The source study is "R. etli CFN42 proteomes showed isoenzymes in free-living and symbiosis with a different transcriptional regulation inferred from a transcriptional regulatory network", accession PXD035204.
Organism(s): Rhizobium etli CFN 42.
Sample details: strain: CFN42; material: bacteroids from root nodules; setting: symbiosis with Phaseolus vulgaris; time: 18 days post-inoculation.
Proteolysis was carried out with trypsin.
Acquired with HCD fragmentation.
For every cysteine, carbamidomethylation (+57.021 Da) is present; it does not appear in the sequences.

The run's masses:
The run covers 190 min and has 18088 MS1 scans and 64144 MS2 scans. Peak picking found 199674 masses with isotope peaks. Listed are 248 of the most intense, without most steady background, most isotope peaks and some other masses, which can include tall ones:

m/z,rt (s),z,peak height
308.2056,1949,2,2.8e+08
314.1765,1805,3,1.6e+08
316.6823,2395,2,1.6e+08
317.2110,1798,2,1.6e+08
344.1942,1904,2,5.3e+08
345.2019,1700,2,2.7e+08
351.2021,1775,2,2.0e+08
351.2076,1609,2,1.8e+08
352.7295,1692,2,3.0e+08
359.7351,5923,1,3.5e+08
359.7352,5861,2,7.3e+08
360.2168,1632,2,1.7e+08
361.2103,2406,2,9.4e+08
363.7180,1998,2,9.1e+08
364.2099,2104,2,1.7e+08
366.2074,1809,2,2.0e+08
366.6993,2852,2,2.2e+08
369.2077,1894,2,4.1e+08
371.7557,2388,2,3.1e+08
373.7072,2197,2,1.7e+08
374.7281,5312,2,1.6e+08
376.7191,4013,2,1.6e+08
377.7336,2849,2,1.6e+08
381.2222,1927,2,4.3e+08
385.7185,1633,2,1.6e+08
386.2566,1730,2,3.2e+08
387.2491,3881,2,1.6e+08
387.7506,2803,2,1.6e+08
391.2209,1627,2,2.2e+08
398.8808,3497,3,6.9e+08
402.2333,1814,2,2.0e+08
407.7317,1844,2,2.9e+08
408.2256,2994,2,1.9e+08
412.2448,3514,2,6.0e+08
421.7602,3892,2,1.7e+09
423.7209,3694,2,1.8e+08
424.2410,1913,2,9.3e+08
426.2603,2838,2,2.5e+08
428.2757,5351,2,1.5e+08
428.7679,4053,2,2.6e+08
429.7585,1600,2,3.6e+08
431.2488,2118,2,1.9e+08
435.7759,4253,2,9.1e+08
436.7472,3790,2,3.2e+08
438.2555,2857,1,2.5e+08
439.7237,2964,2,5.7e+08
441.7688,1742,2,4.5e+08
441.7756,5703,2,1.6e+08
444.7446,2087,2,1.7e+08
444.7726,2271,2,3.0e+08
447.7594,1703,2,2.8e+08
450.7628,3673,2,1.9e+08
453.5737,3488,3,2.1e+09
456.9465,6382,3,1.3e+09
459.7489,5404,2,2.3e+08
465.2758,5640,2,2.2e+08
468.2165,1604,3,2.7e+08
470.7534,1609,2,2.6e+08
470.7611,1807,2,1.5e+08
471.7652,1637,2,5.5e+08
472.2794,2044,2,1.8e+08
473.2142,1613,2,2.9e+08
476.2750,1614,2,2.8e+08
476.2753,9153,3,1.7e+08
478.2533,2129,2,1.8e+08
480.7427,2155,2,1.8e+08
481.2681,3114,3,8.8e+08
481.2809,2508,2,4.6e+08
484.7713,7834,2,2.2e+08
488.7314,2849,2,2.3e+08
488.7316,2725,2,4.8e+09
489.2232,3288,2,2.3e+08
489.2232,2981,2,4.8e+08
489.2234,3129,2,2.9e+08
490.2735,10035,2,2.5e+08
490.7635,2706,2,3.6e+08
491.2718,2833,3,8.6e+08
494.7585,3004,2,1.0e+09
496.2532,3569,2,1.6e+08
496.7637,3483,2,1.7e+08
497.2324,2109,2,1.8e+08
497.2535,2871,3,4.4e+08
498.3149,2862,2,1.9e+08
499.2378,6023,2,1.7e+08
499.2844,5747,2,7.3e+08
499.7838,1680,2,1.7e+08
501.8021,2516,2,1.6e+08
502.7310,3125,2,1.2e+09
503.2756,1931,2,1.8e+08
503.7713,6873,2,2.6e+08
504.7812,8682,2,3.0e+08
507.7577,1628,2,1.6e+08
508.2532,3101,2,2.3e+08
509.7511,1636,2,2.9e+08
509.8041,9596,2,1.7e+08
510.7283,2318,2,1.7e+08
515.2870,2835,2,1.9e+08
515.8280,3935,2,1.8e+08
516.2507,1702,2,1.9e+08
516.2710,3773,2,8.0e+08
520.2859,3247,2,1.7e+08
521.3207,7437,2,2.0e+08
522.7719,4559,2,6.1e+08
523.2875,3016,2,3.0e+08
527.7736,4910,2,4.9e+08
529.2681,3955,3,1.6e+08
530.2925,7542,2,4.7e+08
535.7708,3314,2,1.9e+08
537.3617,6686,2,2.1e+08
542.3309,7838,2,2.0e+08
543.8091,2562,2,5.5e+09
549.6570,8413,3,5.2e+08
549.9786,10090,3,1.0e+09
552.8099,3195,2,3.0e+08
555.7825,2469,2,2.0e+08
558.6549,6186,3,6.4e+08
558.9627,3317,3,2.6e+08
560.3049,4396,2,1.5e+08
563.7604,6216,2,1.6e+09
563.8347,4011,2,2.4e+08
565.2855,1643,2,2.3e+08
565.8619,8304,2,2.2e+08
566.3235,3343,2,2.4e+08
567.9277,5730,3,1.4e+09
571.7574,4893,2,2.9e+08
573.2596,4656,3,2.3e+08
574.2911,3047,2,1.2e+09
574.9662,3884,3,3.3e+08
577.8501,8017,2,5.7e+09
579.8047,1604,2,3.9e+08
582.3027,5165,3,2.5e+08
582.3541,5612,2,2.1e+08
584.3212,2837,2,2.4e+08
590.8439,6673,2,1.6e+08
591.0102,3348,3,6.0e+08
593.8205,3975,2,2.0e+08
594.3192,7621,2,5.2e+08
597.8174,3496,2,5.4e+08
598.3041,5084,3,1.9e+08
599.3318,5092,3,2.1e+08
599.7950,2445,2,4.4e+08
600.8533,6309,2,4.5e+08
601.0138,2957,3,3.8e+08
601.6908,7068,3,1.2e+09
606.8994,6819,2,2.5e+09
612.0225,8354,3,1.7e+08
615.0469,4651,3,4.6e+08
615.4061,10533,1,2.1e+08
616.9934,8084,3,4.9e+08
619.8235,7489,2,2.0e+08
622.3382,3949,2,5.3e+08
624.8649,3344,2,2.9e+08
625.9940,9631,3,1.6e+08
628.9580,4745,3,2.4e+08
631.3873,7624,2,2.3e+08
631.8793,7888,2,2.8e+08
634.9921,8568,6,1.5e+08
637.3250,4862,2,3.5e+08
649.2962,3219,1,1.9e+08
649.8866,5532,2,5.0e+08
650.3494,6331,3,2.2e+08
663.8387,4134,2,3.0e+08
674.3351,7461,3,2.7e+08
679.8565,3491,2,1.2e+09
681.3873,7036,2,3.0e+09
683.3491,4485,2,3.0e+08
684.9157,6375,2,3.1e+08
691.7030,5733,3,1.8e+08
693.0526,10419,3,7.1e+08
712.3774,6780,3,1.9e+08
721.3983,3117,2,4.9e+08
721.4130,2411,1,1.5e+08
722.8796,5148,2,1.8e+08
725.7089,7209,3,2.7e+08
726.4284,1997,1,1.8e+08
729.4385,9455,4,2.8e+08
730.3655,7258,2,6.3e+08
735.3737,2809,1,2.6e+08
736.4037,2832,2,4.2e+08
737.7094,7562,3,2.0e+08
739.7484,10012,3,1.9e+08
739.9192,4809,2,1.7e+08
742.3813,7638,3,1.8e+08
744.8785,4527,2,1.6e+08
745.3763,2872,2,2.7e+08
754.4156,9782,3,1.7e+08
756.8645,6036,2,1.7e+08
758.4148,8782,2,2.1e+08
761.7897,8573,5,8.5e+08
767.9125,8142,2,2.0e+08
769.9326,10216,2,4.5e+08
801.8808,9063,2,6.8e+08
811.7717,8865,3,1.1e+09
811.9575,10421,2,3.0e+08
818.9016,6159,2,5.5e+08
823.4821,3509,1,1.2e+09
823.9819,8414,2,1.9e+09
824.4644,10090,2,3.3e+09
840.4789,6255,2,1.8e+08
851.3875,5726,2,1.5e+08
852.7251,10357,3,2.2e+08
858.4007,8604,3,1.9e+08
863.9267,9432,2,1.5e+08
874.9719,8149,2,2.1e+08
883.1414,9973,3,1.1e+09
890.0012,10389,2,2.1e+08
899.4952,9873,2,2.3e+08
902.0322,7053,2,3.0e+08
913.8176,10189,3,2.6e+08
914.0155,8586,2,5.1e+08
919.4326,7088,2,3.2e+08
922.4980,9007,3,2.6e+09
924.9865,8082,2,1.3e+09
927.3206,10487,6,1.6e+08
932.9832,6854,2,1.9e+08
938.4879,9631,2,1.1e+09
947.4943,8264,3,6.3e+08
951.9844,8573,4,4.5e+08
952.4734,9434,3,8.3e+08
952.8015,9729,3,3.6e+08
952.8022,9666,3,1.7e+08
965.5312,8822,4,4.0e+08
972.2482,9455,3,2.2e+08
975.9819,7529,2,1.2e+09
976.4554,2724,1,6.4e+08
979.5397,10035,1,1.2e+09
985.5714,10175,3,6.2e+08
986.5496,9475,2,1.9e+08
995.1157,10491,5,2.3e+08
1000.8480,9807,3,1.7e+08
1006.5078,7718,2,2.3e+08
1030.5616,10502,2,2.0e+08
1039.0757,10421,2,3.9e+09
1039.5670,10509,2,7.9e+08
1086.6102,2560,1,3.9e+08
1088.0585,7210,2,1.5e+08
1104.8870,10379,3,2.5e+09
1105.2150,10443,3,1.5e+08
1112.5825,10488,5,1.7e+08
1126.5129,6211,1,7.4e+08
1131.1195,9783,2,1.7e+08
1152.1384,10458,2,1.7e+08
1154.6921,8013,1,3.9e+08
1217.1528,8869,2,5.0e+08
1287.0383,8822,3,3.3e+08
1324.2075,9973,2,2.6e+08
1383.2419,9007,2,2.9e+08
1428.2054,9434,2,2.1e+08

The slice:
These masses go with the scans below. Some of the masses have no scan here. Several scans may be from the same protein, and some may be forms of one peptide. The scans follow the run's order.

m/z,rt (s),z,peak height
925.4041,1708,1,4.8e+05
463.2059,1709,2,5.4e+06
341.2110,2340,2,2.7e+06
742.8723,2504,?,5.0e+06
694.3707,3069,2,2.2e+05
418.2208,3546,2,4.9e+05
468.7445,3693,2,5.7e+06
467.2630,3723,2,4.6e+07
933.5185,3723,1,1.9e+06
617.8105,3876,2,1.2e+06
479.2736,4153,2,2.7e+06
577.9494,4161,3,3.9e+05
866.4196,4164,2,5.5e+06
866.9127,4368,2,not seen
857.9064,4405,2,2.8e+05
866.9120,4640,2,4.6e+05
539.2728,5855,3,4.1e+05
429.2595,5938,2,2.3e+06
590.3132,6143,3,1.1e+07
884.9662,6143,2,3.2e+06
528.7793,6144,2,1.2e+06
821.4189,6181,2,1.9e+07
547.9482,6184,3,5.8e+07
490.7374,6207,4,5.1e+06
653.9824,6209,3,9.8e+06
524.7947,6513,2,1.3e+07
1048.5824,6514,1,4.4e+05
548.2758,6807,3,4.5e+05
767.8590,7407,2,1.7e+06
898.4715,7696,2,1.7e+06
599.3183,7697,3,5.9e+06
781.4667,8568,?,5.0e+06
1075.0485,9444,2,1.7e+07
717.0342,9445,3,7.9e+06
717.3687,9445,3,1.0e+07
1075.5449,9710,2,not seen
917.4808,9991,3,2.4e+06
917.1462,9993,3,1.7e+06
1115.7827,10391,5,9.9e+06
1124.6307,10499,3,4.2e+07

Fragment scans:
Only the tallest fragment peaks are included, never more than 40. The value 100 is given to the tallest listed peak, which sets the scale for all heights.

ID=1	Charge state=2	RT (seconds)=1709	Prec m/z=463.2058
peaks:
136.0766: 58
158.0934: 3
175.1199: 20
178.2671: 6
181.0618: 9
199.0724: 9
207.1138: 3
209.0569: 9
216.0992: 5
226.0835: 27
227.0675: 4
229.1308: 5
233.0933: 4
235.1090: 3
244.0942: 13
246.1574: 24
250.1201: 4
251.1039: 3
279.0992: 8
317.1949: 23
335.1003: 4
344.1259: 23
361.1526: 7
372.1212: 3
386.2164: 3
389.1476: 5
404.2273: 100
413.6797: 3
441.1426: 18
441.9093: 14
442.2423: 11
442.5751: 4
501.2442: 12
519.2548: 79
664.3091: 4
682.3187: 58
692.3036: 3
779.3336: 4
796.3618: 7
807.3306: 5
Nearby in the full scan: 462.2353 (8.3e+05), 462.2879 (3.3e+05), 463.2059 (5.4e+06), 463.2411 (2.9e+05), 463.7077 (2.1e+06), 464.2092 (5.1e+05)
Assignment: ENYDSAAR
Assignment confidence: very strong
Runners-up: none found
Annotation:
mz,ion
136.0766,imm(Y)
158.0934,y1-NH3+
175.1199,y1+
216.0992,a2+
226.0835,b2-H2O+
227.0675,b2-NH3+
229.1308,y2-NH3+
244.0942,b2+
246.1574,y2+
251.1039,internal YD-CO
279.0992,internal YD
317.1949,y3+
386.2164,y4-H2O+
389.1476,b3-H2O+
404.2273,y4+
501.2442,y5-H2O+
519.2548,y5+
664.3091,y6-H2O+
682.3187,y6+
779.3336,y7-NH3+
796.3618,y7+

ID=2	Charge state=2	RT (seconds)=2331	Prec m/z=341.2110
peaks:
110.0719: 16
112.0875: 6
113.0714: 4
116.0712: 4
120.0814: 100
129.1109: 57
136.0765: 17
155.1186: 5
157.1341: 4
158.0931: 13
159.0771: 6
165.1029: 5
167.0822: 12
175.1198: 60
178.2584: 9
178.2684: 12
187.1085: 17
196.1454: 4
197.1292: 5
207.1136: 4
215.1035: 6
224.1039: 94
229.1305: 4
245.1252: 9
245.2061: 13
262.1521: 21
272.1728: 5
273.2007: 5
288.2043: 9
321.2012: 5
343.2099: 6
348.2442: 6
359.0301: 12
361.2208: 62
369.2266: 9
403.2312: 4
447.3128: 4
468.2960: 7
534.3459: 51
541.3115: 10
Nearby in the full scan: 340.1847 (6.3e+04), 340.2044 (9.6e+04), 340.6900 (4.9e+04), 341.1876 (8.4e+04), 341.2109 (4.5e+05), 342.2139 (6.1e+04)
Assignment: unidentified

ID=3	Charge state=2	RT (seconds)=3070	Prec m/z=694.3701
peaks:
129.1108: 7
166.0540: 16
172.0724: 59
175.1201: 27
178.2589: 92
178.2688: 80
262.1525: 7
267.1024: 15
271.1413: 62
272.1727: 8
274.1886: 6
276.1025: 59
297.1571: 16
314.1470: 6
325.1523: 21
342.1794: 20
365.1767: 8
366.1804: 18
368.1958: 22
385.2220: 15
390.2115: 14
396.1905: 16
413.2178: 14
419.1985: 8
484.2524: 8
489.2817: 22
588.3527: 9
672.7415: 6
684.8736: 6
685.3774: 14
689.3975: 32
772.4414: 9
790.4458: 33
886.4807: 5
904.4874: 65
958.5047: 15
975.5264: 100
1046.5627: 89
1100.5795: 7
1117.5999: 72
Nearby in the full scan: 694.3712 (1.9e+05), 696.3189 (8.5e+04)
Assignment: GNVAAANTTVVNTR
Assignment confidence: very strong
Runners-up: none found
Annotation:
mz,ion
172.0724,b2+
175.1201,y1+
271.1413,b3+
325.1523,b4-NH3+
342.1794,b4+
385.2220,a5+
390.2115,y3+
396.1905,b5-NH3+
413.2178,b5+
484.2524,b6+
489.2817,y4+
588.3527,y5+
689.3975,y6+
772.4414,y7-H2O+
790.4458,y7+
886.4807,y8-H2O+
904.4874,y8+
958.5047,y9-NH3+
975.5264,y9+
1046.5627,y10+
1100.5795,y11-NH3+
1117.5999,y11+

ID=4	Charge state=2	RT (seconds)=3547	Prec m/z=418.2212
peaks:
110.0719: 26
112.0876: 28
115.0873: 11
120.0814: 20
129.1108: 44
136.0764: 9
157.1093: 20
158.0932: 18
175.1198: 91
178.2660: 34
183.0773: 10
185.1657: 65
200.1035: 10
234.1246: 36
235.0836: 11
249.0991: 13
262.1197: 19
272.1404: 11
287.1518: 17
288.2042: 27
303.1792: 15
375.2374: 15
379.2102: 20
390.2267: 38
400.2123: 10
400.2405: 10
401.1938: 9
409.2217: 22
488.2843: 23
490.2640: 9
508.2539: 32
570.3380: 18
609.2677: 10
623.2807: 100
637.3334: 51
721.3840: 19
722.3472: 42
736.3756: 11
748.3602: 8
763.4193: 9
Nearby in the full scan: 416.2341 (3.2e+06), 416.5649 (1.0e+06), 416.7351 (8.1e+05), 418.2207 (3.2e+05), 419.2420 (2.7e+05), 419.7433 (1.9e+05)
Assignment: IVDEFGR
Assignment confidence: very strong
Runners-up: none found
Annotation:
mz,ion
112.0876,imm(R-NH3)
120.0814,imm(F)
157.1093,y1-H2O+
158.0932,y1-NH3+
175.1198,y1+
185.1657,a2+
379.2102,y3+
508.2539,y4+
623.2807,y5+
722.3472,y6+

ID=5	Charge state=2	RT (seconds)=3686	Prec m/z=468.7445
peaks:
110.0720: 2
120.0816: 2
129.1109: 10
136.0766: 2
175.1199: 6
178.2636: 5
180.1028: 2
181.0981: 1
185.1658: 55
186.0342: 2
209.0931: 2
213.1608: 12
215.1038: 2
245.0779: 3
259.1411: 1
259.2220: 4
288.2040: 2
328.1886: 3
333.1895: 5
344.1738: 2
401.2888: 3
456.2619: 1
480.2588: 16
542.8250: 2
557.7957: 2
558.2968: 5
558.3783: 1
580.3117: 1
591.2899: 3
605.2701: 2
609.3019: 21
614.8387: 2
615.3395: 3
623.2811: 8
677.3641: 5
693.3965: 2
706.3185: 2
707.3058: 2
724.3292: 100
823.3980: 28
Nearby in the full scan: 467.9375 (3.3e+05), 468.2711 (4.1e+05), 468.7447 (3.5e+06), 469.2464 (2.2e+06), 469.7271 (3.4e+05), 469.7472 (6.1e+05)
Against scan 4, this peptide measures about 101.05 Da heavier. Moved by the same mass: scan 4's y3+ to 480.2588 (y4+ here), y4+ to 609.3019 (y5+ here), y5+ to 724.3292 (y6+ here), y6+ to 823.3980 (y7+ here).
Assignment: IVDEFGRT
Assignment confidence: very strong
Runners-up: none found
Annotation:
mz,ion
120.0816,imm(F)
185.1658,a2+
213.1608,b2+
215.1038,internal VD
245.0779,internal DE
259.1411,y2-NH3+
328.1886,b3+
333.1895,y3+
480.2588,y4+
591.2899,y5-H2O+
609.3019,y5+
706.3185,y6-H2O+
707.3058,y6-NH3+
724.3292,y6+
823.3980,y7+

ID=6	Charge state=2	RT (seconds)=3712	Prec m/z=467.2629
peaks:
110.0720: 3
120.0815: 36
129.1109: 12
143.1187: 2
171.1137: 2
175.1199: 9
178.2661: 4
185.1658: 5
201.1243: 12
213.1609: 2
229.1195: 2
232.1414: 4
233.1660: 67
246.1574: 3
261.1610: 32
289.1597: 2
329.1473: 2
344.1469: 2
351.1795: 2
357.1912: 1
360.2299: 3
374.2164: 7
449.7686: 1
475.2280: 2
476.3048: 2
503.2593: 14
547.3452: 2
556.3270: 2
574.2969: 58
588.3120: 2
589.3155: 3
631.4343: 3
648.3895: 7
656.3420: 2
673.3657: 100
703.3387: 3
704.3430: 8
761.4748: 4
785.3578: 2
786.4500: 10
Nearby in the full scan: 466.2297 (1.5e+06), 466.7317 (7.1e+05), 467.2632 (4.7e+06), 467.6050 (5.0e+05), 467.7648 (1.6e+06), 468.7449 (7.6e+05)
Assignment: FLVAEQAR
Assignment confidence: very strong
Runners-up: none found
Annotation:
mz,ion
120.0815,imm(F)
143.1187,internal VA-CO
171.1137,internal VA
175.1199,y1+
185.1658,internal LV-CO
213.1609,internal LV
233.1660,a2+
246.1574,y2+
261.1610,b2+
329.1473,internal AEQ
357.1912,y3-NH3+
360.2299,b3+
374.2164,y3+
503.2593,y4+
574.2969,y5+
656.3420,y6-NH3+
673.3657,y6+
786.4500,y7+

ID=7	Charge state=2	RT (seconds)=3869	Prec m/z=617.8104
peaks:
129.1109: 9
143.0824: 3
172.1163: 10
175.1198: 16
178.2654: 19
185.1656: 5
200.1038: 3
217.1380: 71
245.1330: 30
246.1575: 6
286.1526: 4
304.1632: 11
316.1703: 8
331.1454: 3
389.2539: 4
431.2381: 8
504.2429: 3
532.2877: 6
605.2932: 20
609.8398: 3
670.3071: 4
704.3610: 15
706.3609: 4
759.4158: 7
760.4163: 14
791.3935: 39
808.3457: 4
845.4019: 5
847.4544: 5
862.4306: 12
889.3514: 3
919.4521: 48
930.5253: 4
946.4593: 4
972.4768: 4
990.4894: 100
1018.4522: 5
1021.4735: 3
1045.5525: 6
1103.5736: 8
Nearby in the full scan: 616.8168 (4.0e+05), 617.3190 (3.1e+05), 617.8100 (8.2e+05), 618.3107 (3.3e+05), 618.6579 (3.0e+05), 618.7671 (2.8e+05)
Assignment: MLAGASVTEEAR
Assignment confidence: very strong
Runners-up: none found
Annotation:
mz,ion
175.1198,y1+
200.1038,internal AGA
217.1380,a2+
245.1330,b2+
246.1575,y2+
316.1703,b3+
504.2429,y4+
605.2932,y5+
704.3610,y6+
791.3935,y7+
845.4019,y8-NH3+
862.4306,y8+
919.4521,y9+
972.4768,y10-H2O+
990.4894,y10+
1103.5736,y11+

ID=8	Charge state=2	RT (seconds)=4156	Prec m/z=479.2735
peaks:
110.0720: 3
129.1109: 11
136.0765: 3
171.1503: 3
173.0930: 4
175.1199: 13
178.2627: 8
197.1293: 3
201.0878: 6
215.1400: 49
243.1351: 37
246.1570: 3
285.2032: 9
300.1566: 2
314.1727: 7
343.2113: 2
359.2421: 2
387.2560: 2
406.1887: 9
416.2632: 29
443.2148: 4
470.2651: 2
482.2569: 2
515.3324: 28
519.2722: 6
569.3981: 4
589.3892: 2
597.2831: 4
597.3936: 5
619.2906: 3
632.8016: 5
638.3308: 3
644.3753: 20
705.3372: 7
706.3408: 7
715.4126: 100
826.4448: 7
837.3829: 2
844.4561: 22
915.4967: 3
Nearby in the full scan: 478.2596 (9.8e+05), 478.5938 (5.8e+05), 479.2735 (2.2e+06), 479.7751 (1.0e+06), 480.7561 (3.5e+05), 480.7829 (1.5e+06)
Assignment: LEAEVGLAR
Assignment confidence: very strong
Runners-up: none found
Annotation:
mz,ion
173.0930,internal EA-CO
175.1199,y1+
201.0878,internal EA
215.1400,a2+
243.1351,b2+
246.1570,y2+
300.1566,internal AEV
314.1727,b3+
359.2421,y3+
416.2632,y4+
443.2148,b4+
470.2651,p-H2O++
515.3324,y5+
644.3753,y6+
715.4126,y7+
826.4448,y8-H2O+
844.4561,y8+

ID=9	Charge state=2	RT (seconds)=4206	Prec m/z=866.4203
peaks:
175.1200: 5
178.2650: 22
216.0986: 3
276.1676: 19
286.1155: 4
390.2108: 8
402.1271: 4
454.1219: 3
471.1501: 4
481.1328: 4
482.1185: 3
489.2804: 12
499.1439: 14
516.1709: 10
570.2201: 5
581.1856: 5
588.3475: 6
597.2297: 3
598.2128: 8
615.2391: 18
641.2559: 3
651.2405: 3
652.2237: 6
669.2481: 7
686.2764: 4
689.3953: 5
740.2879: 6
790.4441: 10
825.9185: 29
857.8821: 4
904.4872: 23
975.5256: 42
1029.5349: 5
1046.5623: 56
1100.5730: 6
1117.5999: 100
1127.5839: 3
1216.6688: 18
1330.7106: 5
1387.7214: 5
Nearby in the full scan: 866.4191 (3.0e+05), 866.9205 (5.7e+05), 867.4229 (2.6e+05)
Compared with scan 3, this peptide measures about 344.10 Da heavier. The peaks in common include that scan's y4+, y5+, y6+, y7+, y8+, y9+, y10+ and y11+. Moved by the same mass: that scan's b2+ to 516.1709 (b5+ here), b3+ to 615.2391 (b6+ here), b4+ to 686.2764 (b7+ here).
Assignment: DDNGNVAAANTTVVNTR
Assignment confidence: very strong
Runners-up: none found
Annotation:
mz,ion
175.1200,y1+
216.0986,internal NT
276.1676,y2+
286.1155,internal NGN
390.2108,y3+
402.1271,b4+
489.2804,y4+
499.1439,b5-NH3+
516.1709,b5+
588.3475,y5+
597.2297,b6-H2O+
598.2128,b6-NH3+
615.2391,b6+
669.2481,b7-NH3+
686.2764,b7+
689.3953,y6+
740.2879,b8-NH3+
790.4441,y7+
904.4872,y8+
975.5256,y9+
1029.5349,y10-NH3+
1046.5623,y10+
1100.5730,y11-NH3+
1117.5999,y11+
1216.6688,y12+
1330.7106,y13+
1387.7214,y14+

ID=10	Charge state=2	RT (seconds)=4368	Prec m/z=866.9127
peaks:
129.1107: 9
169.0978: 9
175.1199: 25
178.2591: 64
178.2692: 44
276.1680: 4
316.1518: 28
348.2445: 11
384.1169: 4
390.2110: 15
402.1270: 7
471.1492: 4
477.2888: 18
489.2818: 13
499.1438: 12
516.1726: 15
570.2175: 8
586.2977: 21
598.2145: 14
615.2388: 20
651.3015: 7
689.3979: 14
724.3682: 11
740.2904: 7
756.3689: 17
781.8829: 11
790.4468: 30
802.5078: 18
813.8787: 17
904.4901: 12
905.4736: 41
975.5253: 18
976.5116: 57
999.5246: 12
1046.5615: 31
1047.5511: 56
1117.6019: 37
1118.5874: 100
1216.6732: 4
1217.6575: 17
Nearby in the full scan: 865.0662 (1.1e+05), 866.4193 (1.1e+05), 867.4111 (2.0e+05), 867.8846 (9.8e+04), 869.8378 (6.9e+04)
Compared with scan 9, this peptide measures about 0.98 Da heavier. Shared peaks include scan 9's b5+, b6+, y1+, y2+, y3+, y4+, y6+ and y7+. Shifted by that mass: that scan's y8+ to 905.4736, y9+ to 976.5116, y10+ to 1047.5511, y11+ to 1118.5874, y12+ to 1217.6575.
Assignment: DDNGNVAAAN(deam)TTVVNTR
Assignment confidence: strong
Runners-up: none found
Annotation:
mz,ion
175.1199,y1+
276.1680,y2+
384.1169,b4-H2O+
390.2110,y3+
402.1270,b4+
489.2818,y4+
499.1438,b5-NH3+
516.1726,b5+
598.2145,b6-NH3+
615.2388,b6+
689.3979,y6+
740.2904,b8-NH3+
790.4468,y7+
905.4736,y8+
976.5116,y9+
1047.5511,y10+
1118.5874,y11+
1217.6575,y12+

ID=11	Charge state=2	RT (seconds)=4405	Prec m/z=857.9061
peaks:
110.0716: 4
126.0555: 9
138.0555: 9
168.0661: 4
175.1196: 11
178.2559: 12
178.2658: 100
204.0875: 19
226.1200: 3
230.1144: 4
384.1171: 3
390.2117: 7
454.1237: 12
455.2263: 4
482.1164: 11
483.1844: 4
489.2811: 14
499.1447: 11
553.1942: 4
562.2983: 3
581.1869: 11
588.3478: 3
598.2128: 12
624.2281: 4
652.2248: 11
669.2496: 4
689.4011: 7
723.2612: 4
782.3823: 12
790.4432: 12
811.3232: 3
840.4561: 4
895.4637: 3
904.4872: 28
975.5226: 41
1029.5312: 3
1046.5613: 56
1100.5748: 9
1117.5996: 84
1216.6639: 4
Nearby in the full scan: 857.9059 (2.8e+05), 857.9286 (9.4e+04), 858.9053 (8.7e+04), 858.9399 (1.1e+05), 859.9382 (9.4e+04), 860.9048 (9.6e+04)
Compared with scan 9, the neutral mass is about 17.03 Da lighter. Shared peaks include that scan's y5+, y6+, y7+, y8+, y9+, y10+, y11+ and y12+. Shifted by that mass: that scan's b5+ to 499.1447, b6+ to 598.2128, b7+ to 669.2496.
Assignment: DDNGN(-nh3)VAAANTTVVNTR
Assignment confidence: moderate
Runners-up: DDN(-nh3)GNVAAANTTVVNTR - very weak
The fragments leave the site open.
Annotation for the leading candidate:
mz,ion
175.1196,y1+
384.1171,b4-H2O+
390.2117,y3+
482.1164,b5-NH3+
489.2811,y4+
499.1447,b5+
581.1869,b6-NH3+
588.3478,y5+
598.2128,b6+
652.2248,b7-NH3+
669.2496,b7+
689.4011,y6+
723.2612,b8-NH3+
790.4432,y7+
811.3232,b9+
904.4872,y8+
975.5226,y9+
1029.5312,y10-NH3+
1046.5613,y10+
1100.5748,y11-NH3+
1117.5996,y11+
1216.6639,y12+

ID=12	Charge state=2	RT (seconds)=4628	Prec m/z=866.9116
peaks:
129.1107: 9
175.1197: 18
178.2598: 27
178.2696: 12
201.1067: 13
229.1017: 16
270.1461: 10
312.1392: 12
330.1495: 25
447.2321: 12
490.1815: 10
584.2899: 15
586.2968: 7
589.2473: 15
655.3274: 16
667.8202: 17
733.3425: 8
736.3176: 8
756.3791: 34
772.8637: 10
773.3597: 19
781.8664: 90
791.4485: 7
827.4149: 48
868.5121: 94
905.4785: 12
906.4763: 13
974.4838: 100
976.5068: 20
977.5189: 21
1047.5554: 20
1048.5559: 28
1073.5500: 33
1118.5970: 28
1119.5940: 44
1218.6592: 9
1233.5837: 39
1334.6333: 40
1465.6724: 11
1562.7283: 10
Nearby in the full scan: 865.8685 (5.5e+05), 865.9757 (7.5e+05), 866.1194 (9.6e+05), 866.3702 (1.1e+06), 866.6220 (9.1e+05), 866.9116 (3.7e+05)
Assignment: DDNGNVAAANTTVVN(deam)TR
Assignment confidence: weak
Runners-up: DDNGNVAAAN(deam)TTVVNTR - very weak
The fragments leave the site open.
Annotation for the leading candidate:
mz,ion
175.1197,y1+
791.4485,y7+
905.4785,y8+
906.4763,y8+ M+1
976.5068,y9+
977.5189,y9+ M+1
1047.5554,y10+
1118.5970,y11+

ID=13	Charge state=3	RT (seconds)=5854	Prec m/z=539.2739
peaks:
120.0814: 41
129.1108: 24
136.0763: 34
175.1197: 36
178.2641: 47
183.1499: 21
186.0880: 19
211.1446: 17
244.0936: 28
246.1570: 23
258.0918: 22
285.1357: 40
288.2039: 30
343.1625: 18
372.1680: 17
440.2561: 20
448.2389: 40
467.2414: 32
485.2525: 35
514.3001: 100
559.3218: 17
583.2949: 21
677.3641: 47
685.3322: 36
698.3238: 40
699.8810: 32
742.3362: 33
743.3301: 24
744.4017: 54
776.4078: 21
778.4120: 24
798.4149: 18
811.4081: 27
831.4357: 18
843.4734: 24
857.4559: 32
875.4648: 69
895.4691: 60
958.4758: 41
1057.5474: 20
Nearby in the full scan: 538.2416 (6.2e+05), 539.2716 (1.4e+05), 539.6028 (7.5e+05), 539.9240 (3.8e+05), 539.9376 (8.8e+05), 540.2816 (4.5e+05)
Assignment: GQVTAVFAVGMDHGAR
Assignment confidence: weak
Runners-up: none found
Annotation:
mz,ion
120.0814,imm(F)
175.1197,y1+
186.0880,b2+
246.1570,y2+
372.1680,y7++
743.3301,y7+
Likely also present: FHSIPCPTYPEIR, charge 3, m/z 539.60; its peaks: b2+ 285.1357, y2+ 288.2039, b4+ 485.2525, y4+ 514.3001, y5+ 677.3641, b6+ 742.3362, y6+ 778.4120, y7+ 875.4648

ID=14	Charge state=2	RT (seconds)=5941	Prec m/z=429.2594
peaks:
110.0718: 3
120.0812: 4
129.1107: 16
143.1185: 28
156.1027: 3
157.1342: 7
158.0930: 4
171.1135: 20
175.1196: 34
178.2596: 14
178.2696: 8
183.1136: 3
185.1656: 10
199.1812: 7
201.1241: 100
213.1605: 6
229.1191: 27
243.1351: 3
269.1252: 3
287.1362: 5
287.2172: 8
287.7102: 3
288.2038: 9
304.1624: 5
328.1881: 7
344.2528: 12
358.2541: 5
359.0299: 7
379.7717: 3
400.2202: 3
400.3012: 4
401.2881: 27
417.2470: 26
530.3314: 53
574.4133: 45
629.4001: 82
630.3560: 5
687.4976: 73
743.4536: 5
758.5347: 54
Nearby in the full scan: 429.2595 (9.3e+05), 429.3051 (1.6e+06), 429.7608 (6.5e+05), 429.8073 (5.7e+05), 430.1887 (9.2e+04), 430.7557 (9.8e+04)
Assignment: DIVLIER
Assignment confidence: strong
Runners-up: none found
Annotation:
mz,ion
158.0930,y1-NH3+
175.1196,y1+
185.1656,internal IV-CO
201.1241,a2+
213.1605,internal IV
229.1191,b2+
243.1351,internal IE
287.1362,y2-NH3+
304.1624,y2+
328.1881,b3+
400.2202,y3-NH3+
417.2470,y3+
530.3314,y4+
629.4001,y5+

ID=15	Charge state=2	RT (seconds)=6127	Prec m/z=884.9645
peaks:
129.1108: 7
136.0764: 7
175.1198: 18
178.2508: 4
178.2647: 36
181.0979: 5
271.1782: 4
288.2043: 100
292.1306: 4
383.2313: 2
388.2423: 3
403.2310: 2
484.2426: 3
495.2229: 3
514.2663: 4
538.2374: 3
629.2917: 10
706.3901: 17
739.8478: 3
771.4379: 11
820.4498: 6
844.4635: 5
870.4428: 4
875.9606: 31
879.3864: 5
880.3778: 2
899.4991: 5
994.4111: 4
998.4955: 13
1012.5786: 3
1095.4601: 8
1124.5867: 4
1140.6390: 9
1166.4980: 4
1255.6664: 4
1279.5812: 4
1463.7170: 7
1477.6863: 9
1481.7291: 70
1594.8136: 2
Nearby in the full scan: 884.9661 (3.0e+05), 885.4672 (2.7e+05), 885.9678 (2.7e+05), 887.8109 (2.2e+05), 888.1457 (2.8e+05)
Assignment: ELDRDQIQPASLDLR
Assignment confidence: very strong
Runners-up: none found
Annotation:
mz,ion
175.1198,y1+
271.1782,y2-NH3+
288.2043,y2+
403.2310,y3+
484.2426,internal PASLD
514.2663,b4+
629.2917,b5+
706.3901,y12++
771.4379,y7+
820.4498,y14++
870.4428,b7+
875.9606,p-H2O++
899.4991,y8+
998.4955,b8+
1012.5786,y9+
1140.6390,y10+
1255.6664,y11+
1463.7170,b13-H2O+
1481.7291,b13+
1594.8136,b14+

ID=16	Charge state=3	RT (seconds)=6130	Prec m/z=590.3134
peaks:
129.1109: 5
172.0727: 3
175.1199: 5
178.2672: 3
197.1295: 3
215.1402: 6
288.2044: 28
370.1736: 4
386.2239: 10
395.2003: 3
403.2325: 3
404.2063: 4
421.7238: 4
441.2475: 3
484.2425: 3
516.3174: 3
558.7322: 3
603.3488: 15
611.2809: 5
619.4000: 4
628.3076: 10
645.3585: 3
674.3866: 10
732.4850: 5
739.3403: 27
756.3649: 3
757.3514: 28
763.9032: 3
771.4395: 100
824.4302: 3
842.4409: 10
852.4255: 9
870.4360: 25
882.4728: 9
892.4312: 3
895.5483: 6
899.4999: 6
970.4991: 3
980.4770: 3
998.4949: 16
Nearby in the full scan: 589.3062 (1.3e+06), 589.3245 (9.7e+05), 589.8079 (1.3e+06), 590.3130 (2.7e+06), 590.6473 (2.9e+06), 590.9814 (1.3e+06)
Same neutral mass as scan 15, at another charge and at about the same time. Recurring here: scan 15's b7+, b8+, y1+, y2+, y3+, y7+ and y8+.
Assignment: ELDRDQIQPASLDLR
Assignment confidence: very strong
Runners-up: none found
Annotation:
mz,ion
175.1199,y1+
215.1402,a2+
288.2044,y2+
370.1736,b6-H2O++
386.2239,y7++
403.2325,y3+
441.2475,y8-H2O++
484.2425,internal PASLD
516.3174,y4+
603.3488,y5+
611.2809,b5-H2O+
674.3866,y6+
739.3403,b6-H2O+
757.3514,b6+
763.9032,y13++
771.4395,y7+
842.4409,a7+
852.4255,b7-H2O+
870.4360,b7+
882.4728,y8-NH3+
899.4999,y8+
970.4991,a8+
980.4770,b8-H2O+
998.4949,b8+

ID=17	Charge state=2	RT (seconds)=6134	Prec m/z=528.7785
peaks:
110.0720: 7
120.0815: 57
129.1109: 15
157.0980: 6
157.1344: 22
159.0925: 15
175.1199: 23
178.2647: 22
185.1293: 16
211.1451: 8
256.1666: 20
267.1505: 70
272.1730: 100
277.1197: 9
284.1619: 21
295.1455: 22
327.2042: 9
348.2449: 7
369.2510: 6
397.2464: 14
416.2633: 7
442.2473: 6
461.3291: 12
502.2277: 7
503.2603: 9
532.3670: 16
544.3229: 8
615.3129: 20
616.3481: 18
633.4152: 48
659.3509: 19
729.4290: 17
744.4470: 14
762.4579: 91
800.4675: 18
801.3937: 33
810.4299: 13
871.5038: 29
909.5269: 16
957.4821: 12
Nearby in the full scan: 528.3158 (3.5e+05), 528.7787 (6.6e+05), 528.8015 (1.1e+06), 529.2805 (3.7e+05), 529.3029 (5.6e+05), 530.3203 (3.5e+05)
Assignment: VGVWLDDPR
Assignment confidence: very strong
Runners-up: none found
Annotation:
mz,ion
157.0980,b2+
159.0925,imm(W)
175.1199,y1+
256.1666,b3+
272.1730,y2+
442.2473,b4+
502.2277,y4+
615.3129,y5+
801.3937,y6+
957.4821,y8+

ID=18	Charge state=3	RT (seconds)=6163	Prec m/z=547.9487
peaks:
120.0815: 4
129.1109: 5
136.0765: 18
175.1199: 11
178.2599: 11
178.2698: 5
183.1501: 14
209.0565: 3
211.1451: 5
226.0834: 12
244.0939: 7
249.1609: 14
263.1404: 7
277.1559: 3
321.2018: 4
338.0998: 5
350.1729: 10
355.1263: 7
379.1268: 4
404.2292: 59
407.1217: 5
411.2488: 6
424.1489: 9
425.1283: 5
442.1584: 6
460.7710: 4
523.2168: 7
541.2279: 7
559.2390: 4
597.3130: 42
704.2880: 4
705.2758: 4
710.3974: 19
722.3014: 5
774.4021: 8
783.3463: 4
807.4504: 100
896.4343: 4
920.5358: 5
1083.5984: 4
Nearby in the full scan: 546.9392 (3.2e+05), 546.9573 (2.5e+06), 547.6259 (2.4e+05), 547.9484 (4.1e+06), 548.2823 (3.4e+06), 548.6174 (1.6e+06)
Assignment: ENESVYIPLGEVHR
Assignment confidence: very strong
Runners-up: none found
Annotation:
mz,ion
136.0765,imm(Y)
175.1199,y1+
183.1501,internal IP-CO
211.1451,internal IP
226.0834,b2-H2O+
244.0939,b2+
249.1609,internal YI-CO
263.1404,internal VY
277.1559,internal YI
350.1729,internal SVY
355.1263,b3-H2O+
404.2292,y7++
411.2488,y3+
442.1584,b4-H2O+
460.7710,y8++
541.2279,b5-H2O+
559.2390,b5+
597.3130,y5+
704.2880,b6-H2O+
705.2758,b6-NH3+
710.3974,y6+
722.3014,b6+
807.4504,y7+
920.5358,y8+
1083.5984,y9+

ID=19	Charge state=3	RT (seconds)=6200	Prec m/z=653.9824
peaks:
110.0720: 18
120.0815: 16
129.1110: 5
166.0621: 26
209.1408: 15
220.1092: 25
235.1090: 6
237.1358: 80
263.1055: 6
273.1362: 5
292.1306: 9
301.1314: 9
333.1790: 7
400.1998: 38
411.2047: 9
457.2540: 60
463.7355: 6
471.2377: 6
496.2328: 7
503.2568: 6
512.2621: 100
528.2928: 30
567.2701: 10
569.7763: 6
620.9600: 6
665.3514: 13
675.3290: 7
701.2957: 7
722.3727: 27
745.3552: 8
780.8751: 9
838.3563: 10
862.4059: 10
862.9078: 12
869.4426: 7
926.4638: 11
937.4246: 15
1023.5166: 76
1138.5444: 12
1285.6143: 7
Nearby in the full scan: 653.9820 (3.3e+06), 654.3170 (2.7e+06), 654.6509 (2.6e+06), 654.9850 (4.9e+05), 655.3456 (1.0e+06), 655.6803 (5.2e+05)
Assignment: VHYAGFFDPGFGHAPAGGR
Assignment confidence: very strong
Runners-up: none found
Annotation:
mz,ion
110.0720,imm(H)
120.0815,imm(F)
209.1408,a2+
235.1090,internal YA
237.1358,b2+
263.1055,internal FD
273.1362,internal HY-CO
292.1306,internal YAG
301.1314,internal HY
333.1790,y7++
400.1998,b3+
457.2540,y5+
463.7355,y10++
471.2377,b4+
496.2328,internal PGFGH
512.2621,y11++
528.2928,y6+
567.2701,internal PGFGHA
569.7763,y12++
620.9600,y18+++
665.3514,y7+
675.3290,b6+
722.3727,y8+
745.3552,y15++
780.8751,y16++
862.4059,y17++
862.9078,y17++ M+1
869.4426,y9+
926.4638,y10+
937.4246,b8+
1023.5166,y11+
1138.5444,y12+
1285.6143,y13+

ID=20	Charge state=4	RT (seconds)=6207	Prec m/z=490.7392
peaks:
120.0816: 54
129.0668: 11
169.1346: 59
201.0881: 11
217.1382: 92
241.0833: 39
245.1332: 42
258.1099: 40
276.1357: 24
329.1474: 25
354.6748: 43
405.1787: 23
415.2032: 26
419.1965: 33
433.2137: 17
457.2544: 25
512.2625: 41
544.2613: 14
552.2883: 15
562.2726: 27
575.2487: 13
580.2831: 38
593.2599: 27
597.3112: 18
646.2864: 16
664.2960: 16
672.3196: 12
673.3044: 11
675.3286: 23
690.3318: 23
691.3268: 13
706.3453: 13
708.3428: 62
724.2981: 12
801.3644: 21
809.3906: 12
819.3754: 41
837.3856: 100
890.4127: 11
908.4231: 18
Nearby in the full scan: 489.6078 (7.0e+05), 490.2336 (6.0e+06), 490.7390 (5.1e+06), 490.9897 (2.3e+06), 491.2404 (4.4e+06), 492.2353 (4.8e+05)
Same neutral mass as scan 19, in a different charge state and at about the same time. Shared peaks include scan 19's b6+, y5+ and y11++.
Assignment: VHYAGFFDPGFGHAPAGGR
Assignment confidence: weak
Runners-up: none found
Annotation:
mz,ion
120.0816,imm(F)
457.2544,y5+
512.2625,y11++
675.3286,b6+

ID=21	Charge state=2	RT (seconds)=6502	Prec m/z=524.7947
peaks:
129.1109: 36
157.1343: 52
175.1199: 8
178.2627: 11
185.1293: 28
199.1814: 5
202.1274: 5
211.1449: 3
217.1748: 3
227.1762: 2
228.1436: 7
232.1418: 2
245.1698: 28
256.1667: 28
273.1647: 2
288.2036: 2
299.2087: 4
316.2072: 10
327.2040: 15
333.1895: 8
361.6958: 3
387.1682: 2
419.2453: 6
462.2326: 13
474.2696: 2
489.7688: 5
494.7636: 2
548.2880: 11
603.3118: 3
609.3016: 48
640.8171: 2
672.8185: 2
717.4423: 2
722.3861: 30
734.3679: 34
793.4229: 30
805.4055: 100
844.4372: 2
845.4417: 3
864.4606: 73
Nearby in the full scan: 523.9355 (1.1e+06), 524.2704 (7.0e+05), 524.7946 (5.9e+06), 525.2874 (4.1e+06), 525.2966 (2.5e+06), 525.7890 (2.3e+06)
Assignment: AIAALFETGR
Assignment confidence: very strong
Runners-up: none found
Annotation:
mz,ion
157.1343,a2+
175.1199,y1+
185.1293,b2+
232.1418,y2+
256.1667,b3+
299.2087,a4+
327.2040,b4+
333.1895,y3+
361.6958,y6++
462.2326,y4+
609.3016,y5+
722.3861,y6+
793.4229,y7+
864.4606,y8+

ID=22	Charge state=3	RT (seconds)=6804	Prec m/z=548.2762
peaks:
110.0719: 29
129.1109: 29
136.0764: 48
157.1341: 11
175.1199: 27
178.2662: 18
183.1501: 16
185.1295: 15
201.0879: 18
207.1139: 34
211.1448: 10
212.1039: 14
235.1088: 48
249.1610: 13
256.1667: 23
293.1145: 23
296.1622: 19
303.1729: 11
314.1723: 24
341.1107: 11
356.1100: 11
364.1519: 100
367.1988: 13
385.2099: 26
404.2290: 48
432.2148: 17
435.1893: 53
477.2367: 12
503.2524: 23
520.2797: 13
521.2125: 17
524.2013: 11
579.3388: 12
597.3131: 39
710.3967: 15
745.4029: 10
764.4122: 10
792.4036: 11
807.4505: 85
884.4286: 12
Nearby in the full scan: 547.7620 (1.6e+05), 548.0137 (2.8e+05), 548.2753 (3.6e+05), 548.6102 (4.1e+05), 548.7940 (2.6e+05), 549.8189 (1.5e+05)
Relative to scan 18, the neutral mass is about 0.98 Da heavier. The peaks in common include that scan's y1+, y5+, y6+, y7+ and y7++.
Assignment: EN(deam)ESVYIPLGEVHR
Assignment confidence: moderate
Runners-up: none found
Annotation:
mz,ion
110.0719,imm(H)
136.0764,imm(Y)
175.1199,y1+
356.1100,b3-H2O+
404.2290,y7++
597.3131,y5+
710.3967,y6+
807.4505,y7+

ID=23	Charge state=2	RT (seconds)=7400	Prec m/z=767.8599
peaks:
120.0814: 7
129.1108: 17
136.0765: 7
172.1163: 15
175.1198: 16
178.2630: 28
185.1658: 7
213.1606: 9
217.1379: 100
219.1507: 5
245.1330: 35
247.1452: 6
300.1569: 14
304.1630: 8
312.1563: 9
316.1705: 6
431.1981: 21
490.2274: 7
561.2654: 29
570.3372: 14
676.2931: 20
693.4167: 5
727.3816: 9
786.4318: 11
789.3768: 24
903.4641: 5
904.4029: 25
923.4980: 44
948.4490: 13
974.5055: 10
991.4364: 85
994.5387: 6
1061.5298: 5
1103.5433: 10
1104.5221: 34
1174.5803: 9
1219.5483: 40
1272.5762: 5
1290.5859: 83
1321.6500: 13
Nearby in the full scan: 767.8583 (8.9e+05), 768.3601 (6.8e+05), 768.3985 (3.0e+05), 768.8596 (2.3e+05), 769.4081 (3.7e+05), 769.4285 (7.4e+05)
Assignment: MIADLSDLDAGEER
Assignment confidence: very strong
Runners-up: none found
Annotation:
mz,ion
175.1198,y1+
217.1379,a2+
245.1330,b2+
300.1569,internal IAD
304.1630,y2+
316.1705,b3+
431.1981,b4+
490.2274,y4+
561.2654,y5+
676.2931,y6+
789.3768,y7+
904.4029,y8+
991.4364,y9+
1104.5221,y10+
1219.5483,y11+
1272.5762,y12-H2O+
1290.5859,y12+

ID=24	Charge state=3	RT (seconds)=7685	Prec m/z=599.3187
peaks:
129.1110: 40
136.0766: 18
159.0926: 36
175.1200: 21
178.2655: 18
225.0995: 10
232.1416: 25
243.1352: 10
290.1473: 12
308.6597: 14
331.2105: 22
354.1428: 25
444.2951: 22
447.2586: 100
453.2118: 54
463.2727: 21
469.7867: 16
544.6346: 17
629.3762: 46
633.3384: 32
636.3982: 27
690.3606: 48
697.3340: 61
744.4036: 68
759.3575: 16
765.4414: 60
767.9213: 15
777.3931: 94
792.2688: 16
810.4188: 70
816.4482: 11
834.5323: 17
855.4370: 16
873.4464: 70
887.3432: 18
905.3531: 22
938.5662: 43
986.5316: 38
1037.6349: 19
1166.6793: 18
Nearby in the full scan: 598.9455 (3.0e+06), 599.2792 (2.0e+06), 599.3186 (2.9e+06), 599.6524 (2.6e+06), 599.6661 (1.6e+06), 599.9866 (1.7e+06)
Assignment: SHEVPFILEDGQIVGR
Assignment confidence: very strong
Runners-up: none found
Annotation:
mz,ion
175.1200,y1+
225.0995,b2+
232.1416,y2+
243.1352,internal LE
331.2105,y3+
354.1428,b3+
444.2951,y4+
453.2118,b4+
629.3762,y6+
697.3340,b6+
744.4036,y7+
810.4188,b7+
855.4370,y8-H2O+
873.4464,y8+
986.5316,y9+

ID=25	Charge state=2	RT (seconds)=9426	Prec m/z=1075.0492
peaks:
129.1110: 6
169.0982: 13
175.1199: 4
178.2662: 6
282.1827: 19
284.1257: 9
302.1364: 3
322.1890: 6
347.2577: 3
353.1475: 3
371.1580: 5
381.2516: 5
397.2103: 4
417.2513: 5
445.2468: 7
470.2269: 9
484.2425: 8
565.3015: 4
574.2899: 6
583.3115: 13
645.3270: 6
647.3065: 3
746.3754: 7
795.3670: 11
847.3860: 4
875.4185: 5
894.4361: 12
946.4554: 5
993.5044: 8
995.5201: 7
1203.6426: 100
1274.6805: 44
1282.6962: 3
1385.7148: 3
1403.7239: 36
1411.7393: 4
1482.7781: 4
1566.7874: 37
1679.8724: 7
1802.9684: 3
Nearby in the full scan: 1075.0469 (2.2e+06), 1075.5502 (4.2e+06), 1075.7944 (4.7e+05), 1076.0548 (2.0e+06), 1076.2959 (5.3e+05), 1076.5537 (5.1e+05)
Assignment: VSDPALYEAPIVVTNEEFR
Assignment confidence: very strong
Runners-up: none found
Annotation:
mz,ion
169.0982,b2-H2O+
175.1199,y1+
282.1827,internal PAL
284.1257,b3-H2O+
302.1364,b3+
322.1890,y2+
371.1580,internal SDPA
381.2516,internal APIV
397.2103,internal DPAL
445.2468,internal PALY
470.2269,b5+
565.3015,b6-H2O+
574.2899,internal PALYE
583.3115,b6+
645.3270,internal PALYEA
746.3754,b7+
795.3670,y6+
875.4185,b8+
894.4361,y7+
946.4554,b9+
993.5044,y8+
1203.6426,y10+
1274.6805,y11+
1385.7148,y12-H2O+
1403.7239,y12+
1566.7874,y13+
1679.8724,y14+

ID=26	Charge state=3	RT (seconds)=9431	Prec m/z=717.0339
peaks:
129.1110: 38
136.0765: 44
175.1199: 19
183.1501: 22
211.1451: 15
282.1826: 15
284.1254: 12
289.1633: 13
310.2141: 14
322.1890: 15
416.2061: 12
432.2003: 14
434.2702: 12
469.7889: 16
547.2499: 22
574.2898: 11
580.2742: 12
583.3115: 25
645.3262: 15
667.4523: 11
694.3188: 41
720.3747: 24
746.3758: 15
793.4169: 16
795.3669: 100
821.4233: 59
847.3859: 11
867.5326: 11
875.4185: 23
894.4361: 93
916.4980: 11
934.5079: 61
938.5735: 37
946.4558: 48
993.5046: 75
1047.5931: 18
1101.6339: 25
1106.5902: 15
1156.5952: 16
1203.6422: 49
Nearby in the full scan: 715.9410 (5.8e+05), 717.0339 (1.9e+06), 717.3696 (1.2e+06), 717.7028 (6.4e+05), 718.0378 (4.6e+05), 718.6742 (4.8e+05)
The same neutral mass as scan 25, in a different charge state and at about the same time. Recurring here: that scan's b8+, b9+, y1+, y2+, y6+, y7+, y8+ and y10+.
Assignment: VSDPALYEAPIVVTNEEFR
Assignment confidence: very strong
Runners-up: none found
Annotation:
mz,ion
136.0765,imm(Y)
175.1199,y1+
183.1501,internal PI-CO
211.1451,internal PI
282.1826,internal PAL
284.1254,b3-H2O+
310.2141,internal PIV
322.1890,y2+
574.2898,internal PALYE
580.2742,y4+
583.3115,b6+
645.3262,internal PALYEA
694.3188,y5+
746.3758,b7+
795.3669,y6+
875.4185,b8+
894.4361,y7+
946.4558,b9+
993.5046,y8+
1106.5902,y9+
1156.5952,b11+
1203.6422,y10+

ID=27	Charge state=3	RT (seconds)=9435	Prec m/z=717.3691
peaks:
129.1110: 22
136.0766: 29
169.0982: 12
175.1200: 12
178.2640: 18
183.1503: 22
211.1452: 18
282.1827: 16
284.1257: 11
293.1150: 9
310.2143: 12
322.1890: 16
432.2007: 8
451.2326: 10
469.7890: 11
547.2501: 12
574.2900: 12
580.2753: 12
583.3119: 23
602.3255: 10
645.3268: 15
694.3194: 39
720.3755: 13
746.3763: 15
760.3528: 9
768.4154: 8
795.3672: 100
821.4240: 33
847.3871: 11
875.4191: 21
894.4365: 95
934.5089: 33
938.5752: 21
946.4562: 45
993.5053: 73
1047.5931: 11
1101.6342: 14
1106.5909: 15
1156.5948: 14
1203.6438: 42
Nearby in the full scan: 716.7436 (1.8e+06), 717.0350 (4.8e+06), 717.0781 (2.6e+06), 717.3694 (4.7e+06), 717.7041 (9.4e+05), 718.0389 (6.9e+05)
Assignment: VSDPALYEAPIVVTNEEFR at M+1
Assignment confidence: very strong
Runners-up: none found
Annotation:
mz,ion
136.0766,imm(Y)
169.0982,b2-H2O+
175.1200,y1+
183.1503,internal PI-CO
211.1452,internal PI
282.1827,internal PAL
284.1257,b3-H2O+
293.1150,internal YE
310.2143,internal PIV
322.1890,y2+
451.2326,y3+
574.2900,internal PALYE
580.2753,y4+
583.3119,b6+
602.3255,y10++
645.3268,internal PALYEA
694.3194,y5+
746.3763,b7+
795.3672,y6+
875.4191,b8+
894.4365,y7+
946.4562,b9+
993.5053,y8+
1106.5909,y9+
1156.5948,b11+
1203.6438,y10+

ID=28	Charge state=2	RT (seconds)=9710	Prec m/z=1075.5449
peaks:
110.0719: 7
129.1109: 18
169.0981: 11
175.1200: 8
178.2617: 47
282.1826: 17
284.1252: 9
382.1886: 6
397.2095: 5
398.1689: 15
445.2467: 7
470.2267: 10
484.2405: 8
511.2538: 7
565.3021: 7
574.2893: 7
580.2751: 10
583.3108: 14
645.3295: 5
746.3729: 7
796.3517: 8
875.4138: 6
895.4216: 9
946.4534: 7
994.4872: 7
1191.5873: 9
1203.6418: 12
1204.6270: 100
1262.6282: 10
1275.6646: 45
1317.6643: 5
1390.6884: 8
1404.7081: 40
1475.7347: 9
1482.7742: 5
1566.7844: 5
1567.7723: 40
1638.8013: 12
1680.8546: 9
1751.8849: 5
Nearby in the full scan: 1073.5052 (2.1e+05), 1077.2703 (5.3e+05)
Compared with scan 25, this peptide measures about 0.99 Da heavier. Shared peaks include that scan's b5+, b6+, b7+, b8+, b9+ and y1+. Moved by the same mass: that scan's y6+ to 796.3517, y7+ to 895.4216, y8+ to 994.4872, y10+ to 1204.6270, y11+ to 1275.6646.
Assignment: VSDPALYEAPIVVTN(deam)EEFR
Assignment confidence: very strong
Runners-up: none found
Annotation:
mz,ion
169.0981,b2-H2O+
175.1200,y1+
282.1826,internal PAL
284.1252,b3-H2O+
397.2095,internal DPAL
445.2467,internal PALY
470.2267,b5+
565.3021,b6-H2O+
574.2893,internal PALYE
580.2751,y4+
583.3108,b6+
645.3295,internal PALYEA
746.3729,b7+
796.3517,y6+
875.4138,b8+
895.4216,y7+
946.4534,b9+
994.4872,y8+
1204.6270,y10+
1275.6646,y11+
1404.7081,y12+
1567.7723,y13+
1680.8546,y14+
1751.8849,y15+

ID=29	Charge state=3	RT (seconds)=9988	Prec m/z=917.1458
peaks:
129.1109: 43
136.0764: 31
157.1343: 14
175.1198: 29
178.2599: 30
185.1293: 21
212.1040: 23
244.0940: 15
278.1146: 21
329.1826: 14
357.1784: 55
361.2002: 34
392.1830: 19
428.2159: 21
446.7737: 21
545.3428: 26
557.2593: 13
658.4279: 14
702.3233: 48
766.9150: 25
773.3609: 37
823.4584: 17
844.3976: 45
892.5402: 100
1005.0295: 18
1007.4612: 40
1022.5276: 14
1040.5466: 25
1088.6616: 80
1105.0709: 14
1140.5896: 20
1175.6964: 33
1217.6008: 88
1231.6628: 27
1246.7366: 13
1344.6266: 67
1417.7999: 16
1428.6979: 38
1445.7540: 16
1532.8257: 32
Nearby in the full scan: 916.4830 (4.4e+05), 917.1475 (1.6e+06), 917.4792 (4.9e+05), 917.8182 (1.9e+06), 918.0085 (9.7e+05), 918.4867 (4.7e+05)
Assignment: IAGDIAEASEFLN(deam)GNASPVPHIASLVR
Assignment confidence: strong
Runners-up: none found
Annotation:
mz,ion
157.1343,a2+
175.1198,y1+
185.1293,b2+
244.0940,internal AGD
329.1826,a4+
357.1784,b4+
446.7737,y8++
545.3428,y5+
658.4279,y6+
766.9150,y15++
823.4584,y16++
892.5402,y8+
1005.0295,y19++
1040.5466,y20++
1088.6616,y10+
1105.0709,y21++
1140.5896,y22++
1175.6964,y11+
1217.6008,b12+
1246.7366,y12+
1417.7999,y14+
1532.8257,y15+

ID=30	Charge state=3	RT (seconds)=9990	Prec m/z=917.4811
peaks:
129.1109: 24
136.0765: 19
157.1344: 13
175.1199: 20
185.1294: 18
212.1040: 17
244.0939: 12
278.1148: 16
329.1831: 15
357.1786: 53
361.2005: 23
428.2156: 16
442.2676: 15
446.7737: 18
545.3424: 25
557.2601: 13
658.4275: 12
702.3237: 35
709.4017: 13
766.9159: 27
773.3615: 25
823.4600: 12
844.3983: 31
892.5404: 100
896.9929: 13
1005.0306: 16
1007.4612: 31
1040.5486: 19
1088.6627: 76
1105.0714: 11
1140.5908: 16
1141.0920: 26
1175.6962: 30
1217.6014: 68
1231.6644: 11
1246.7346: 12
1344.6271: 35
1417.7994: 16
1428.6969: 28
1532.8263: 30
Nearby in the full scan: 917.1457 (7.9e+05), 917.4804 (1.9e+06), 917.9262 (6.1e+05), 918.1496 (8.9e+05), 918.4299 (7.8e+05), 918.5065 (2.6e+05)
Assignment: IAGDIAEASEFLN(deam)GNASPVPHIASLVR at M+1
Assignment confidence: strong
Runners-up: none found
Annotation:
mz,ion
157.1344,a2+
175.1199,y1+
185.1294,b2+
244.0939,internal AGD
329.1831,a4+
357.1786,b4+
446.7737,y8++
545.3424,y5+
658.4275,y6+
709.4017,y14++
766.9159,y15++
823.4600,y16++
892.5404,y8+
896.9929,y17++
1005.0306,y19++
1040.5486,y20++
1088.6627,y10+
1105.0714,y21++
1140.5908,y22++
1141.0920,y22++ M+1
1175.6962,y11+
1217.6014,b12+
1246.7346,y12+
1417.7994,y14+
1532.8263,y15+

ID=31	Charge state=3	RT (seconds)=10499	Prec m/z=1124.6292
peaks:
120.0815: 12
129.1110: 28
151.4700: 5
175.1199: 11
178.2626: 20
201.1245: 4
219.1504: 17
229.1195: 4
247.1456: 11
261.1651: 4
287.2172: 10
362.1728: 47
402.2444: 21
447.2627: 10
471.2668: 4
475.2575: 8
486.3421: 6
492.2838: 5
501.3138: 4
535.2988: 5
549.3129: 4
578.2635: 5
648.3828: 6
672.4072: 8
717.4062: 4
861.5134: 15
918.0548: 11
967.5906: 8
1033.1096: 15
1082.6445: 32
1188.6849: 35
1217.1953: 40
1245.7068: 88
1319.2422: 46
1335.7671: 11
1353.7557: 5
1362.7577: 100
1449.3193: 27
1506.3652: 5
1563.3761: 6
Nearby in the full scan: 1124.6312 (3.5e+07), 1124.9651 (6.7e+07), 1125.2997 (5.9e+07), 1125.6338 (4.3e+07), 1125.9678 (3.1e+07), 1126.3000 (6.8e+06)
Assignment: no peptide assigned

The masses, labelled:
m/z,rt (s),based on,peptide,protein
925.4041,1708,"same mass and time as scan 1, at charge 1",ENYDSAAR,recN
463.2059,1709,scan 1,ENYDSAAR,recN
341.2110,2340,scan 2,unlabelled,-
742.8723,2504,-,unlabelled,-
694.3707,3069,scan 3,GNVAAANTTVVNTR,noeJ
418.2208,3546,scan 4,IVDEFGR,noeJ
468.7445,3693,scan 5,IVDEFGRT,noeJ
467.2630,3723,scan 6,FLVAEQAR,noeJ
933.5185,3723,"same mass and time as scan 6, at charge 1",FLVAEQAR,noeJ
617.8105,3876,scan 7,MLAGASVTEEAR,recN
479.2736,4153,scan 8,LEAEVGLAR,recN
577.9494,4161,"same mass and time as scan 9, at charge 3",DDNGNVAAANTTVVNTR,noeJ
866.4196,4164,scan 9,DDNGNVAAANTTVVNTR,noeJ
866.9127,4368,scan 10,DDNGNVAAAN(deam)TTVVNTR,noeJ
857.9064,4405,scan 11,DDNGN(-nh3)VAAANTTVVNTR (uncertain),"noeJ, if the peptide is right"
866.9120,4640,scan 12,DDNGNVAAANTTVVN(deam)TR (only a guess),"noeJ, if the peptide is right"
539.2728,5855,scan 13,GQVTAVFAVGMDHGAR (only a guess),"recN, if the peptide is right"
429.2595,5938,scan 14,DIVLIER,recN
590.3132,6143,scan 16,ELDRDQIQPASLDLR,dcd
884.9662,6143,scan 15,ELDRDQIQPASLDLR,dcd
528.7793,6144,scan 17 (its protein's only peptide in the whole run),VGVWLDDPR,"Probable translation initiation inhibitor protein, yjgF family (Q2K123) (rests on one peptide)"
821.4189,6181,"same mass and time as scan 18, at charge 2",ENESVYIPLGEVHR,noeJ
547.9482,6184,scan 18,ENESVYIPLGEVHR,noeJ
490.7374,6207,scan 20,VHYAGFFDPGFGHAPAGGR (uncertain),"dcd, if the peptide is right"
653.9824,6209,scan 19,VHYAGFFDPGFGHAPAGGR,dcd
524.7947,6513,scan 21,AIAALFETGR,dcd
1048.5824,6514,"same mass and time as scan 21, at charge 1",AIAALFETGR,dcd
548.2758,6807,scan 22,EN(deam)ESVYIPLGEVHR (uncertain),"noeJ, if the peptide is right"
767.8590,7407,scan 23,MIADLSDLDAGEER,recN
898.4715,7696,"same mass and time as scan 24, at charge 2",SHEVPFILEDGQIVGR,dcd
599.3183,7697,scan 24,SHEVPFILEDGQIVGR,dcd
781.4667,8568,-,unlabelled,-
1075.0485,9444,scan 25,VSDPALYEAPIVVTNEEFR,noeJ
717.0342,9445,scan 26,VSDPALYEAPIVVTNEEFR,noeJ
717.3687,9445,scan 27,VSDPALYEAPIVVTNEEFR at M+1,noeJ
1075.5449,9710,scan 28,VSDPALYEAPIVVTN(deam)EEFR,noeJ
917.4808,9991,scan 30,IAGDIAEASEFLN(deam)GNASPVPHIASLVR at M+1,recN
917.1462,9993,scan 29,IAGDIAEASEFLN(deam)GNASPVPHIASLVR,recN
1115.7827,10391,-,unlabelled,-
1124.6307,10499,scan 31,unlabelled,-

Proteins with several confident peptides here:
- Scans 1, 7, 8, 14, 23, 29 and 30: 6 peptides of DNA repair protein RecN (recN, Q2K6D1). These scans cover residues 9-15, 223-249, 328-341, 345-361 and 535-546 of its 557 residues. Scan 13 may belong here too.
- Scans 3, 4, 5, 6, 9, 10, 18, 25, 26, 27 and 28: 7 peptides of mannose-1-phosphate guanylyltransferase (noeJ, Q2K578). These scans cover residues 58-84, 299-315, 438-451 and 479-486 of its 486 residues. Scans 11, 12 and 22 may belong here too.
- Scans 15, 16, 19, 21 and 24: 4 peptides of 2`-deoxycytidine 5`-triphosphate deaminase protein (dcd, Q2KCU3). These scans cover residues 12-21, 27-41, 285-303 and 313-328 of its 363 residues. Scan 20 may belong here too.